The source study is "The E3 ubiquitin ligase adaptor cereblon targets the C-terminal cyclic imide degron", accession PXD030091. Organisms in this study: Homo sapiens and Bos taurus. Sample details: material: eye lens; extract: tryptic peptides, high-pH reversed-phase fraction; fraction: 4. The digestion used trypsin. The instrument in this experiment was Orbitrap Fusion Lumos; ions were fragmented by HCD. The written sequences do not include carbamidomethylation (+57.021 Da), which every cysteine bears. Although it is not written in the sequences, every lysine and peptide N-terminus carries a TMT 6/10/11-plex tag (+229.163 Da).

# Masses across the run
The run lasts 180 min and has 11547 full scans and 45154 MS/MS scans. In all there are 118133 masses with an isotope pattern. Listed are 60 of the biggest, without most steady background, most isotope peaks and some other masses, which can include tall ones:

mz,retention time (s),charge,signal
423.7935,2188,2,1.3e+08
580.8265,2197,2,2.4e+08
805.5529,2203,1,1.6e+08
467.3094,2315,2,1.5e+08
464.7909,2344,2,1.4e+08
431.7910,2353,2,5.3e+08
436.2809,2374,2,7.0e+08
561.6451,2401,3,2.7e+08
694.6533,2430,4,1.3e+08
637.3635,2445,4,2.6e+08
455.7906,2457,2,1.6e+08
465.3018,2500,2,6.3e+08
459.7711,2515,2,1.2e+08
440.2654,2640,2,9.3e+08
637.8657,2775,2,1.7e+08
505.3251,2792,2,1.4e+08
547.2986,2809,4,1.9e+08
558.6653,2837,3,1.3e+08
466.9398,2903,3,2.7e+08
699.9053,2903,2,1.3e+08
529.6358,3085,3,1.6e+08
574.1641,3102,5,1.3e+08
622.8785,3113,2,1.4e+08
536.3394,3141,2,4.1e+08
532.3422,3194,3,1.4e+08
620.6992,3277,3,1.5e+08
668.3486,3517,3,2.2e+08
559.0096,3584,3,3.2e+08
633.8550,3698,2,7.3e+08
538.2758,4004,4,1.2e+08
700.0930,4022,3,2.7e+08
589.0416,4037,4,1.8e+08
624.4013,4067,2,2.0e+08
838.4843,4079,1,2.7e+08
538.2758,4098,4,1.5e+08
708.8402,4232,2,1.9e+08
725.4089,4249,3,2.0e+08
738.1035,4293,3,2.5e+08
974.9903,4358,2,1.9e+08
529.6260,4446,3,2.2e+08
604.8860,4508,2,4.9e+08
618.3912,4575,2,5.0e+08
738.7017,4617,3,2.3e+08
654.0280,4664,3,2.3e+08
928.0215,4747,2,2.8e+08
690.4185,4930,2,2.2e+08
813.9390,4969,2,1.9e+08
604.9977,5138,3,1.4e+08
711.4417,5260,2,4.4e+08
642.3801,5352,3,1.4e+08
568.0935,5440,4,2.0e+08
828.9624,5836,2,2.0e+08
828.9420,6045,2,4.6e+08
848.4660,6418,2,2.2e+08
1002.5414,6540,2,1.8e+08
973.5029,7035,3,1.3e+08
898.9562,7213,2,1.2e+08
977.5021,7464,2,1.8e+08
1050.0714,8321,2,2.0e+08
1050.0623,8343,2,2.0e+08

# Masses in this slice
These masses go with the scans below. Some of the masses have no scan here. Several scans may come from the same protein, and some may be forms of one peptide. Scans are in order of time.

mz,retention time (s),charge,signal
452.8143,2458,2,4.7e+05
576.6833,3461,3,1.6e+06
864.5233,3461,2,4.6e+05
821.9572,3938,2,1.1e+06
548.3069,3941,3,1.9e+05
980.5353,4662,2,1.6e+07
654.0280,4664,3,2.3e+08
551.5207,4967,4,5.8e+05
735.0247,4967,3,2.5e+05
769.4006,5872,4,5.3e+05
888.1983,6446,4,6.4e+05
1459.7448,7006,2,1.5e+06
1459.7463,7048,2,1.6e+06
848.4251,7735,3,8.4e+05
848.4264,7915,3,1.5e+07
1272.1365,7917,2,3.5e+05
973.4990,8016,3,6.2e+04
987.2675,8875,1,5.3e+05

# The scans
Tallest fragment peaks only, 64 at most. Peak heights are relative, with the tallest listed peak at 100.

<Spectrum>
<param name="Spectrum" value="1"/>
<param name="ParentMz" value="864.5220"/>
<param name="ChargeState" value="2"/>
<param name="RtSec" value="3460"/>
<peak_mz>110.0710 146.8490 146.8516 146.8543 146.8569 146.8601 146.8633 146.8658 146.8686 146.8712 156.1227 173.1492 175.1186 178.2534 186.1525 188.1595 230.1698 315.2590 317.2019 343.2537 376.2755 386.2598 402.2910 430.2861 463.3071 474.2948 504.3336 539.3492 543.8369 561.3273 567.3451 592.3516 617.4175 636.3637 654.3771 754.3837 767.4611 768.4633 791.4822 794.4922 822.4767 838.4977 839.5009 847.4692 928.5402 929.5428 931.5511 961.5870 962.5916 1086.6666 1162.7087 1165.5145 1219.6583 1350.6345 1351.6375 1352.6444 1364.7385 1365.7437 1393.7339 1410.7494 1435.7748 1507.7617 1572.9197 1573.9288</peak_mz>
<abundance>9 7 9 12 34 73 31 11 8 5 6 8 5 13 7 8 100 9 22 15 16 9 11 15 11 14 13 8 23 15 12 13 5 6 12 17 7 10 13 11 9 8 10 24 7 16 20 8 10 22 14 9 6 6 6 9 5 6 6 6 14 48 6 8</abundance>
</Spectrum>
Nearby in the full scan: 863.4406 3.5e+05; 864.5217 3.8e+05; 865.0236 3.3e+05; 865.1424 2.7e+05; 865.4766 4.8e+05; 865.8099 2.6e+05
Possible identities:
- SLHSIAVSSIQK - 99%
Assigned peaks:
* 110.0710 = imm H
* 230.1698 = intact tag
* 317.2019 = b1
* 376.2755 = y1
* 402.2910 = a2
* 430.2861 = b2
* 504.3336 = y2
* 539.3492 = a3
* 567.3451 = b3
* 617.4175 = y3
* 636.3637 = b4-H2O
* 654.3771 = b4
* 767.4611 = b5
* 791.4822 = y5
* 838.4977 = b6
* 961.5870 = y7
* 962.5916 = y7 13C

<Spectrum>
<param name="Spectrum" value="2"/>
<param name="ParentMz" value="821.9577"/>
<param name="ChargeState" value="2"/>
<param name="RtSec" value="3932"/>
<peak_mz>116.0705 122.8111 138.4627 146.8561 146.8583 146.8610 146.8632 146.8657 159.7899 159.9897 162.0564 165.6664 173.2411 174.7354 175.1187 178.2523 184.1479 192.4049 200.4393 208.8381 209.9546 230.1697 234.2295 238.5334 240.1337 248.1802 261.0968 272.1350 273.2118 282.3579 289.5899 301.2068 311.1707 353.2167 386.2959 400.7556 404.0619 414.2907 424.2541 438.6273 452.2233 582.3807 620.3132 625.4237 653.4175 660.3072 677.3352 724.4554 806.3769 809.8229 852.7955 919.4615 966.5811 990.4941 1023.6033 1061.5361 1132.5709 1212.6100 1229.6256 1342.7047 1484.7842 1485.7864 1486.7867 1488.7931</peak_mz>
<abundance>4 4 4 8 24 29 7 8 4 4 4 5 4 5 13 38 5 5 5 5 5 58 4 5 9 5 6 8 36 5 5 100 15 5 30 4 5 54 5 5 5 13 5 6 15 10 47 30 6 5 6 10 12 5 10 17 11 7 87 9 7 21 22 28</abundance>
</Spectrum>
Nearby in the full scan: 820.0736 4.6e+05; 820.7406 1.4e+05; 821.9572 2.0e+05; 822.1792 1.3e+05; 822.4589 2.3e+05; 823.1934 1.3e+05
Possible identities:
- ALPAAAIEGPAYNR - 99%
Assigned peaks:
* 175.1187 = y1
* 230.1697 = intact tag
* 240.1337 = int(PAA)
* 272.1350 = y2-NH3
* 273.2118 = a1
* 301.2068 = b1
* 311.1707 = int(PAAA)
* 353.2167 = int(LPAA)
* 386.2959 = a2
* 414.2907 = b2
* 424.2541 = int(PAAAI)
* 452.2233 = y3
* 582.3807 = b4
* 620.3132 = y5
* 625.4237 = a5
* 653.4175 = b5
* 660.3072 = y6-NH3
* 677.3352 = y6
* 724.4554 = b6
* 806.3769 = y7
* 919.4615 = y8
* 966.5811 = b8
* 990.4941 = y9
* 1023.6033 = b9
* 1061.5361 = y10
* 1132.5709 = y11
* 1229.6256 = y12
* 1342.7047 = y13

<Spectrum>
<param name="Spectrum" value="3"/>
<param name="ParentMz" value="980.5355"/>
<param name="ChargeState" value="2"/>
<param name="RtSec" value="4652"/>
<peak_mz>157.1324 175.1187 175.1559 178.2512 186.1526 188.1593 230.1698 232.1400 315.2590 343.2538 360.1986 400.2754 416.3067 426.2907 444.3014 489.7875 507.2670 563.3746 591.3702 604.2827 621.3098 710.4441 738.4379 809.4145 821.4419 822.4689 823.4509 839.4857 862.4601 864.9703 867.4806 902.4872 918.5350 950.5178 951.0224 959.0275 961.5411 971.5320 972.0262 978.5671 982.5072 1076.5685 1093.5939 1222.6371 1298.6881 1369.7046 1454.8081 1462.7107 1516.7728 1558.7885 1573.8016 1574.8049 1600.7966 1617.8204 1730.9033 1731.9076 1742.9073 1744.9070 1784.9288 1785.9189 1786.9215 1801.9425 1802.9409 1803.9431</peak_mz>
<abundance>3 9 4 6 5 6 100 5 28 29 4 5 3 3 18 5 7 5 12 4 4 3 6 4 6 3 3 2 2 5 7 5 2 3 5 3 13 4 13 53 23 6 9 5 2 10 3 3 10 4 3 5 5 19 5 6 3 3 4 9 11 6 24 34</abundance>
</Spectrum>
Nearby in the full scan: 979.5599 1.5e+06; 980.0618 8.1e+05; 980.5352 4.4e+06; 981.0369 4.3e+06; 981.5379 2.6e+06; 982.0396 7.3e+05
Possible identities:
- ITFFEDKNFQGR - 99%
Assigned peaks:
* 175.1187 = y1
* 230.1698 = intact tag
* 232.1400 = y2
* 315.2590 = a1
* 343.2538 = b1
* 360.1986 = y3
* 416.3067 = a2
* 426.2907 = b2-H2O
* 444.3014 = b2
* 489.7875 = y6++
* 507.2670 = y4
* 563.3746 = a3
* 591.3702 = b3
* 604.2827 = y5-NH3
* 621.3098 = y5
* 710.4441 = a4
* 738.4379 = b4
* 809.4145 = y11++
* 839.4857 = a5
* 864.9703 = b10++
* 867.4806 = b5
* 961.5411 = y6-NH3
* 971.5320 = precursor-H2O++
* 972.0262 = precursor-NH3++
* 978.5671 = y6
* 982.5072 = b6
* 1076.5685 = y7-NH3
* 1093.5939 = y7
* 1222.6371 = y8
* 1369.7046 = y9
* 1516.7728 = y10
* 1600.7966 = y11-NH3
* 1617.8204 = y11

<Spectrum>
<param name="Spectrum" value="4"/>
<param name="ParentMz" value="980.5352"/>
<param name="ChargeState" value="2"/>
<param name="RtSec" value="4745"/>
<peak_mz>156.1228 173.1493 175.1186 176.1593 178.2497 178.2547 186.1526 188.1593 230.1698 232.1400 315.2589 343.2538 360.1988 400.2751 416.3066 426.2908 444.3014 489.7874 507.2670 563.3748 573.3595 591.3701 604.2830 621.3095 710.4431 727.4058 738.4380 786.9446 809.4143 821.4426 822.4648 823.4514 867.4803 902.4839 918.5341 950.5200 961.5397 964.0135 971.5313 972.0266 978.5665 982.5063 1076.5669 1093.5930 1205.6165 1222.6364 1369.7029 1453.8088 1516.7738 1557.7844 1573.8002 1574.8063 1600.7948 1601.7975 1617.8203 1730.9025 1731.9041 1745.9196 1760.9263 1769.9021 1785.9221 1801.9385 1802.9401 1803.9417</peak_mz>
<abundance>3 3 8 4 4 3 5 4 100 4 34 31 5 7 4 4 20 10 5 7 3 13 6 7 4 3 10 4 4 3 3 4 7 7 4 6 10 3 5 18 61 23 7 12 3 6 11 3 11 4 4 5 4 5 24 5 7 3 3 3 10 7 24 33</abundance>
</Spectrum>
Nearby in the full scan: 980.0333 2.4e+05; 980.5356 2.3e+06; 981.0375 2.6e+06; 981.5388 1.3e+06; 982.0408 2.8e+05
The same precursor as scan 3, but 2 min later. Recurring here: scan 3's y6, y6++, y7, y8, y9, y10, y11 and y11++.
Possible identities:
- ITFFEDKNFQGR - 99%
Assigned peaks:
* 175.1186 = y1
* 230.1698 = intact tag
* 232.1400 = y2
* 315.2589 = a1
* 343.2538 = b1
* 360.1988 = y3
* 416.3066 = a2
* 426.2908 = b2-H2O
* 444.3014 = b2
* 489.7874 = y6++
* 507.2670 = y4
* 563.3748 = a3
* 573.3595 = b3-H2O
* 591.3701 = b3
* 604.2830 = y5-NH3
* 621.3095 = y5
* 710.4431 = a4
* 727.4058 = b8++
* 738.4380 = b4
* 809.4143 = y11++
* 867.4803 = b5
* 961.5397 = y6-NH3
* 971.5313 = precursor-H2O++
* 972.0266 = precursor-NH3++
* 978.5665 = y6
* 982.5063 = b6
* 1076.5669 = y7-NH3
* 1093.5930 = y7
* 1205.6165 = y8-NH3
* 1222.6364 = y8
* 1369.7029 = y9
* 1453.8088 = b8
* 1516.7738 = y10
* 1600.7948 = y11-NH3
* 1601.7975 = y11-NH3 13C
* 1617.8203 = y11

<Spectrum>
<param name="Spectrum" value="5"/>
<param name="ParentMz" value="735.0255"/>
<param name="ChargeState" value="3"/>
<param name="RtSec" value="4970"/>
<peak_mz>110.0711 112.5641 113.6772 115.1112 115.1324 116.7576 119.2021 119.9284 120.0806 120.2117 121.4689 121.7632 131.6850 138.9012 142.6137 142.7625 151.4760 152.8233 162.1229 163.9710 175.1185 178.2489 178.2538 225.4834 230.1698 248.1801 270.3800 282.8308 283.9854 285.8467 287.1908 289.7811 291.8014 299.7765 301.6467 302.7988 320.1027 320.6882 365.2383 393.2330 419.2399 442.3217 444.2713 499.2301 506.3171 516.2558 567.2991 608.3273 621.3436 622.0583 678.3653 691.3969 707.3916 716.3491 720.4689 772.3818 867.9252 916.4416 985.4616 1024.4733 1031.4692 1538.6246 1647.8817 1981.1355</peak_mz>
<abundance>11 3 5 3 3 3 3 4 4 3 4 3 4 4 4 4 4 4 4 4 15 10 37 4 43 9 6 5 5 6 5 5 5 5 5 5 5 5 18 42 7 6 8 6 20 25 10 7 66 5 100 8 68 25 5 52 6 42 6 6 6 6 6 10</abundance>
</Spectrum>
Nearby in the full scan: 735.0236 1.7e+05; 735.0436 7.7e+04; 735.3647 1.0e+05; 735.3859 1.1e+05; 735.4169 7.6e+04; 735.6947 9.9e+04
Possible identities:
- GPSWDPFRDWYPAHSR - 90%
Assigned peaks:
* 110.0711 = imm H
* 120.0806 = imm F
* 175.1185 = y1
* 230.1698 = intact tag
* 287.1908 = b1
* 516.2558 = int(DPFR)
* 567.2991 = y5
* 716.3491 = y11++
* 772.3818 = b5
* 916.4416 = y7
* 1031.4692 = y8

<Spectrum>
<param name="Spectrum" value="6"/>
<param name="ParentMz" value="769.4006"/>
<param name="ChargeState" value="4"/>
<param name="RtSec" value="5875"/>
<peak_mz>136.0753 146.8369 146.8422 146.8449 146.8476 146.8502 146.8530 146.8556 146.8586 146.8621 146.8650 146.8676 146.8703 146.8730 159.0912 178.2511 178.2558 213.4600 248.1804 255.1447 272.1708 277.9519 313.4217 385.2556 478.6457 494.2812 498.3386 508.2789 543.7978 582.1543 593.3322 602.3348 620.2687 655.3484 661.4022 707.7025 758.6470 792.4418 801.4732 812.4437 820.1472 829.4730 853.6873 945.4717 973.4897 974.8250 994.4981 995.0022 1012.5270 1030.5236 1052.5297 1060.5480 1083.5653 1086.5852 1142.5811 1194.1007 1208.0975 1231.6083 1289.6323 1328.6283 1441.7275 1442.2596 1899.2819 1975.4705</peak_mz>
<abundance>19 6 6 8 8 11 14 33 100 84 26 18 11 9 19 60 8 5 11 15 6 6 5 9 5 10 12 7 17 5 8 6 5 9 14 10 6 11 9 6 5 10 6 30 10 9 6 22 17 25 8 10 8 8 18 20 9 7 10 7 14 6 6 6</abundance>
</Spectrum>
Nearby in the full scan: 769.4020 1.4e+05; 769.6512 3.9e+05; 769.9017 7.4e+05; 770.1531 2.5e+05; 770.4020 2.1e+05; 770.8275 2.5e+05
Possible identities:
- RVEGGTWAVYERPNFAGYMYILPR - 99%
Assigned peaks:
* 136.0753 = imm Y
* 159.0912 = imm W
* 255.1447 = y2-NH3
* 272.1708 = y2
* 385.2556 = y3
* 498.3386 = y4
* 508.2789 = b7++
* 543.7978 = b8++
* 593.3322 = b9++
* 661.4022 = y5
* 792.4418 = y6
* 801.4732 = a6
* 812.4437 = b6-NH3
* 829.4730 = b6
* 945.4717 = y15++
* 995.0022 = y16++
* 1012.5270 = y8
* 1030.5236 = y17++
* 1060.5480 = b17++
* 1083.5653 = y9
* 1086.5852 = b8
* 1441.7275 = y12

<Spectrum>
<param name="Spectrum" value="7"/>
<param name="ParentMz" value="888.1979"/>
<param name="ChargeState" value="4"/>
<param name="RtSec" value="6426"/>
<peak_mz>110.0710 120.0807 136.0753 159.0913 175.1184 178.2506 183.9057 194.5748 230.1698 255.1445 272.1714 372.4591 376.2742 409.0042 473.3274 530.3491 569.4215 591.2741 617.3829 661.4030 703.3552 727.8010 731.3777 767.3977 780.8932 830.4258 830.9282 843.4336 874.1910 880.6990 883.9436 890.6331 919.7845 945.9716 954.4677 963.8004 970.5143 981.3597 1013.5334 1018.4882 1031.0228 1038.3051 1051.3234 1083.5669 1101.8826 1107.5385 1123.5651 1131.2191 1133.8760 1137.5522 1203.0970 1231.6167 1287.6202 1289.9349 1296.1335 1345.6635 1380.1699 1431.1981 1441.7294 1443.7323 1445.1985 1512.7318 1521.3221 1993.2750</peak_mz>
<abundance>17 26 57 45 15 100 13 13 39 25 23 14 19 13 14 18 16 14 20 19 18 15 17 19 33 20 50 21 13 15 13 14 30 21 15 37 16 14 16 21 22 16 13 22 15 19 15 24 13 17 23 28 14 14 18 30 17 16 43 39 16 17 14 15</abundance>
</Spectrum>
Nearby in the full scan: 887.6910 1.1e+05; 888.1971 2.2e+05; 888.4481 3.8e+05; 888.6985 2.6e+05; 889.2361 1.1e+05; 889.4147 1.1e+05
Possible identities:
- CNSIRVEGGTWAVYERPNFAGYMYILPR isolated at M+1 - 60%
- CNSIRVEGGTWAVYERPN(deam)FAGYMYILPR - 15%
Assigned peaks under the best match:
* 120.0807 = imm F
* 136.0753 = imm Y
* 159.0913 = imm W
* 175.1184 = y1
* 230.1698 = intact tag
* 255.1445 = y2-NH3
* 272.1714 = y2
* 591.2741 = b3
* 661.4030 = y5
* 703.3552 = b16+++
* 780.8932 = b12++
* 830.4258 = b13++
* 830.9282 = b13++ 13C
* 843.4336 = b5-NH3
* 919.7845 = b22+++
* 1083.5669 = y9
* 1123.5651 = y18++
* 1441.7294 = y12

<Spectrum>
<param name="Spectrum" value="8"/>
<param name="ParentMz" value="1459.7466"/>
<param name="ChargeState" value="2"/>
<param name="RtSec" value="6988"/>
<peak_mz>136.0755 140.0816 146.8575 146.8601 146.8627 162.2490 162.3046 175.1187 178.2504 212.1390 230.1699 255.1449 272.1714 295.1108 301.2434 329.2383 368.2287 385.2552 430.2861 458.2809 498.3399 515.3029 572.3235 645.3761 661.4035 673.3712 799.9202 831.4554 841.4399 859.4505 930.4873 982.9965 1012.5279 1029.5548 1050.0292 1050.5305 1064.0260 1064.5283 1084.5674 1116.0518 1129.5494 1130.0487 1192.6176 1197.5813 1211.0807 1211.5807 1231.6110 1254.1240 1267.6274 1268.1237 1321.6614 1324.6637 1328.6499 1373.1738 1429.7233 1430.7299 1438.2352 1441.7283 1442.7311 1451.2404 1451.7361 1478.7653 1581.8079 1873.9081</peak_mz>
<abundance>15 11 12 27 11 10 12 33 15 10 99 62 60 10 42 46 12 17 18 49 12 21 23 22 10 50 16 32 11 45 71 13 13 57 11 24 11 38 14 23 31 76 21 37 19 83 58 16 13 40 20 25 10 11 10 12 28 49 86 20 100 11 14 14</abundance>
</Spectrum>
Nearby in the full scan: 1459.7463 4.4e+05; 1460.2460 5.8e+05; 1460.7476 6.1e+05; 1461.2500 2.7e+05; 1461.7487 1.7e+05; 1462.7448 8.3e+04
Relative to scan 6, the neutral mass is about 156.09 Da lighter. The peaks in common include that scan's y2, y3, y4, y5, y8 and y12. Shifted by that mass: scan 6's b6 to 673.3712 (b5 here), b8 to 930.4873 (b7 here).
Possible identities:
- VEGGTWAVYERPNFAGYMYILPR - 99%
Assigned peaks:
* 136.0755 = imm Y
* 175.1187 = y1
* 230.1699 = intact tag
* 255.1449 = y2-NH3
* 272.1714 = y2
* 295.1108 = int(YM)
* 301.2434 = a1
* 329.2383 = b1
* 368.2287 = y3-NH3
* 385.2552 = y3
* 430.2861 = a2
* 458.2809 = b2
* 498.3399 = y4
* 515.3029 = b3
* 572.3235 = b4
* 645.3761 = a5
* 661.4035 = y5
* 673.3712 = b5
* 831.4554 = a6
* 841.4399 = b6-H2O
* 859.4505 = b6
* 930.4873 = b7
* 1012.5279 = y8
* 1029.5548 = b8
* 1064.0260 = b17++
* 1129.5494 = b18++
* 1130.0487 = b18++ 13C
* 1192.6176 = b9
* 1211.0807 = b19++
* 1267.6274 = b20++
* 1321.6614 = b10
* 1441.7283 = y12
* 1451.2404 = precursor-NH3++

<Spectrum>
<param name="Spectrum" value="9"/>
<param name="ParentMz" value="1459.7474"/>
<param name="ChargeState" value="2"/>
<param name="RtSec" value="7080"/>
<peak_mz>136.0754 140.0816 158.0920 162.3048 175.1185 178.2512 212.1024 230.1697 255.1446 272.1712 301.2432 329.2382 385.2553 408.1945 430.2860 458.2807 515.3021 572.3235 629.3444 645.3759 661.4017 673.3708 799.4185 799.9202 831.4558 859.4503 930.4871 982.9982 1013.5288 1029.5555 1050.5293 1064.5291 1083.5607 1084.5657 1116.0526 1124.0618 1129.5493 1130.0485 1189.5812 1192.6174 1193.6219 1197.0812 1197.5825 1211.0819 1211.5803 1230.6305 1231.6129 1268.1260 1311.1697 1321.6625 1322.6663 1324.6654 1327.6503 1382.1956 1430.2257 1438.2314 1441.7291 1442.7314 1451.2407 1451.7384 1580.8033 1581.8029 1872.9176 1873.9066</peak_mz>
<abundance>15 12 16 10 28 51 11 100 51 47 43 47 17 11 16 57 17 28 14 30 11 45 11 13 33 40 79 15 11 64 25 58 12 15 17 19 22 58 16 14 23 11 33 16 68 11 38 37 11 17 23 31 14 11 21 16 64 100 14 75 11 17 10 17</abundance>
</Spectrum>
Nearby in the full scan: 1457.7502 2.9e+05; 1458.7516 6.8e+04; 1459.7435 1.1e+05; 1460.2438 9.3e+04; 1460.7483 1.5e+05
Same precursor as scan 8, but 2 min later. Shared peaks include scan 8's b10, b18++, b19++, y1, y2, y3, y5 and y12.
Possible identities:
- VEGGTWAVYERPNFAGYMYILPR - 99%
Assigned peaks:
* 136.0754 = imm Y
* 158.0920 = y1-NH3
* 175.1185 = y1
* 212.1024 = int(PN)
* 230.1697 = intact tag
* 255.1446 = y2-NH3
* 272.1712 = y2
* 301.2432 = a1
* 329.2382 = b1
* 385.2553 = y3
* 408.1945 = int(MYI)
* 430.2860 = a2
* 458.2807 = b2
* 515.3021 = b3
* 572.3235 = b4
* 645.3759 = a5
* 661.4017 = y5
* 673.3708 = b5
* 799.4185 = y13++
* 799.9202 = y13++ 13C
* 831.4558 = a6
* 859.4503 = b6
* 930.4871 = b7
* 1029.5555 = b8
* 1083.5607 = y9
* 1084.5657 = y9 13C
* 1129.5493 = b18++
* 1130.0485 = b18++ 13C
* 1192.6174 = b9
* 1211.0819 = b19++
* 1230.6305 = y10
* 1321.6625 = b10
* 1322.6663 = b10 13C
* 1327.6503 = y11-NH3
* 1441.7291 = y12
* 1442.7314 = y12 13C
* 1451.2407 = precursor-NH3++
* 1580.8033 = y13-NH3
* 1581.8029 = y13-NH3 13C
* 1872.9176 = y15-NH3
* 1873.9066 = y15-NH3 13C

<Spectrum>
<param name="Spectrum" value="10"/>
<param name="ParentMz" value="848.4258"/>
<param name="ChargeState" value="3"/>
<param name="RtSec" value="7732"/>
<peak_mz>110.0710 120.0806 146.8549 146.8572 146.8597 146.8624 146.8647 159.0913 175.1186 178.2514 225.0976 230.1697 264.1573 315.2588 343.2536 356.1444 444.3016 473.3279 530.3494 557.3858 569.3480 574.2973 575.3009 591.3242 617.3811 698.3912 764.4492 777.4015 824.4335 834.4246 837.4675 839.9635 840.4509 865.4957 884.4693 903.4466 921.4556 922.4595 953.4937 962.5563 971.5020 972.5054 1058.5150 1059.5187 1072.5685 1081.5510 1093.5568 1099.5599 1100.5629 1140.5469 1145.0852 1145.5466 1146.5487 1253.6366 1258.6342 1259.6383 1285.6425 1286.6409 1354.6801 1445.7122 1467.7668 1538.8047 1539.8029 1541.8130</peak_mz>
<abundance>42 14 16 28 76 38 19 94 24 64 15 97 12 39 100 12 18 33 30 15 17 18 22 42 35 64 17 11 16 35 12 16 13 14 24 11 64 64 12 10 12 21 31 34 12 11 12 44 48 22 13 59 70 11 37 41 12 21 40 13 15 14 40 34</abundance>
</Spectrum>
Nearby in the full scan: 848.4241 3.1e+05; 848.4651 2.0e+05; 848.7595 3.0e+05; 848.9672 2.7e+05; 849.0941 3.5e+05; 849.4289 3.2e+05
Possible identities:
- LPEEWSQWLSHSGWPGYVR - 99%
Assigned peaks:
* 110.0710 = imm H
* 159.0913 = imm W
* 175.1186 = y1
* 225.0976 = int(SH)
* 230.1697 = intact tag
* 315.2588 = a1
* 343.2536 = b1
* 356.1444 = int(PEE)
* 569.3480 = b3
* 574.2973 = y5-NH3
* 591.3242 = y5
* 698.3912 = b4
* 777.4015 = y6
* 834.4246 = y7
* 884.4693 = b5
* 903.4466 = y8-H2O
* 921.4556 = y8
* 922.4595 = y8 13C
* 953.4937 = b6-H2O
* 971.5020 = b6
* 1058.5150 = y9
* 1059.5187 = y9 13C
* 1081.5510 = b7-H2O
* 1099.5599 = b7
* 1100.5629 = b7 13C
* 1145.5466 = y10
* 1146.5487 = y10 13C
* 1258.6342 = y11
* 1259.6383 = y11 13C
* 1285.6425 = b8

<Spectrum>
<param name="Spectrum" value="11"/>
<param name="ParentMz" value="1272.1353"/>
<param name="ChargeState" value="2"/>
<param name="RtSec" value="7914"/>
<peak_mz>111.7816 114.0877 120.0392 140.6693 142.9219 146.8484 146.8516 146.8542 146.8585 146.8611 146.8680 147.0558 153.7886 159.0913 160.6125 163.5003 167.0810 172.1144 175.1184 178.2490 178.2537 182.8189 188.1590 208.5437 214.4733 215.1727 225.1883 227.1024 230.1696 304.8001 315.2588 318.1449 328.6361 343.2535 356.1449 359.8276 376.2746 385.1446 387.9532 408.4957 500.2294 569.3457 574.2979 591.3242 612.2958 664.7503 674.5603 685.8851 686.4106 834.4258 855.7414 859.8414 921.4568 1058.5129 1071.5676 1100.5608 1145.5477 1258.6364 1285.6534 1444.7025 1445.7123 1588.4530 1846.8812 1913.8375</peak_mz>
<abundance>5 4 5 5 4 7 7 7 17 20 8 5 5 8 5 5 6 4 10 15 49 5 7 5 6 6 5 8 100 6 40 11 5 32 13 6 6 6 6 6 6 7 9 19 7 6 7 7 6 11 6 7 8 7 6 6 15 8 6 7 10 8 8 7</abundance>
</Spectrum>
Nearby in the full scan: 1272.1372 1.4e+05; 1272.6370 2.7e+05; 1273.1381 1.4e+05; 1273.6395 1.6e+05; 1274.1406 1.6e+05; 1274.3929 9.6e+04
Same neutral mass as scan 10, at another charge, but 3 min later. Shared peaks include that scan's b8, y1, y5, y7, y8, y9, y10 and y11.
Possible identities:
- LPEEWSQWLSHSGWPGYVR - 99%
Assigned peaks:
* 159.0913 = imm W
* 175.1184 = y1
* 230.1696 = intact tag
* 315.2588 = a1
* 318.1449 = int(PGY)
* 343.2535 = b1
* 356.1449 = int(PEE)
* 569.3457 = b3
* 574.2979 = y5-NH3
* 591.3242 = y5
* 834.4258 = y7
* 921.4568 = y8
* 1058.5129 = y9
* 1145.5477 = y10
* 1258.6364 = y11
* 1285.6534 = b8
* 1444.7025 = y12
* 1445.7123 = y12 13C

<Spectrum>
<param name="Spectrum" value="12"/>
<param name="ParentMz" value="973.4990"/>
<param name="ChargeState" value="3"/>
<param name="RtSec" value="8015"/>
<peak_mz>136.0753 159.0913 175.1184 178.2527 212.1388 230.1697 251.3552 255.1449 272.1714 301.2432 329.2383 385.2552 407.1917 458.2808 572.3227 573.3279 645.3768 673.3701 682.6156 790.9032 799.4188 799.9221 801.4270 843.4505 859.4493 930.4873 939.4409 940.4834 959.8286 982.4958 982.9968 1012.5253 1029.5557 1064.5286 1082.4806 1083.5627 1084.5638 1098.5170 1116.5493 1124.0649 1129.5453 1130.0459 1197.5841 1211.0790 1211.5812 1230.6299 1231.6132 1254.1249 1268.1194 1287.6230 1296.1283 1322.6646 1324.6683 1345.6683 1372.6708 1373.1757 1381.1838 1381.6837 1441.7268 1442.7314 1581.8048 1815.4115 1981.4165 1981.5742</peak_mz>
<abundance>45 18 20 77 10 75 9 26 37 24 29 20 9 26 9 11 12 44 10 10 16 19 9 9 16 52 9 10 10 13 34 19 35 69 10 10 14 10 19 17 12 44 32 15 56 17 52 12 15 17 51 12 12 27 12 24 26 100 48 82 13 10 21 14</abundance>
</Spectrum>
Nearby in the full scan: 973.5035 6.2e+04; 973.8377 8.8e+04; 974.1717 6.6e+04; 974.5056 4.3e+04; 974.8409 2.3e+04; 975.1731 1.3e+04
The same neutral mass as scan 8, at another charge, but 17 min later. Recurring here: scan 8's b8, b18++, b19++, y1, y2, y3, y8 and y12.
Possible identities:
- VEGGTWAVYERPNFAGYMYILPR - 99%
Assigned peaks:
* 136.0753 = imm Y
* 159.0913 = imm W
* 175.1184 = y1
* 230.1697 = intact tag
* 255.1449 = y2-NH3
* 272.1714 = y2
* 301.2432 = a1
* 329.2383 = b1
* 385.2552 = y3
* 458.2808 = b2
* 572.3227 = b4
* 645.3768 = a5
* 673.3701 = b5
* 790.9032 = y13-NH3++
* 799.4188 = y13++
* 799.9221 = y13++ 13C
* 859.4493 = b6
* 930.4873 = b7
* 982.4958 = b16++
* 1012.5253 = y8
* 1029.5557 = b8
* 1083.5627 = y9
* 1129.5453 = b18++
* 1211.0790 = b19++
* 1230.6299 = y10
* 1441.7268 = y12
* 1442.7314 = y12 13C

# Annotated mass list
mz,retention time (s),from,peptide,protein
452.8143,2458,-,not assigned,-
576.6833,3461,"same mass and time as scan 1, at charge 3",SLHSIAVSSIQK,GJA8
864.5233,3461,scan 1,SLHSIAVSSIQK,GJA8
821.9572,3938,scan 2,ALPAAAIEGPAYNR,HSPB1
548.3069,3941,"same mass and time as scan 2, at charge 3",ALPAAAIEGPAYNR,HSPB1
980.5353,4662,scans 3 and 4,ITFFEDKNFQGR,CRYGS
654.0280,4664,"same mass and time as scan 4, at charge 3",ITFFEDKNFQGR,CRYGS
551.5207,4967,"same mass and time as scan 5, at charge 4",GPSWDPFRDWYPAHSR,HSPB1
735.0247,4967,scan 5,GPSWDPFRDWYPAHSR,HSPB1
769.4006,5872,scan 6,RVEGGTWAVYERPNFAGYMYILPR,CRYGS
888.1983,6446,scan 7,CNSIRVEGGTWAVYERPNFAGYMYILPR isolated at M+1 (uncertain),"CRYGS, if the peptide is right"
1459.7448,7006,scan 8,VEGGTWAVYERPNFAGYMYILPR,CRYGS
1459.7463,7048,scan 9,VEGGTWAVYERPNFAGYMYILPR,CRYGS
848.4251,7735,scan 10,LPEEWSQWLSHSGWPGYVR,HSPB1
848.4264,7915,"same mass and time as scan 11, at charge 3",LPEEWSQWLSHSGWPGYVR,HSPB1
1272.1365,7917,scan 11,LPEEWSQWLSHSGWPGYVR,HSPB1
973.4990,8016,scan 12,VEGGTWAVYERPNFAGYMYILPR,CRYGS
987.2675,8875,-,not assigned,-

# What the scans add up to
- Scans 2, 5, 10 and 11: 3 peptides of Heat shock protein beta-1 (HSPB1, Q3T149). These scans cover residues 13-28 and 39-71 of its 201 residues.
- Scans 3, 4, 6, 8, 9 and 12: 3 peptides of Gamma-crystallin S (CRYGS, P06504). These scans cover residues 8-19 and 41-64 of its 178 residues. Scan 7 may belong here too.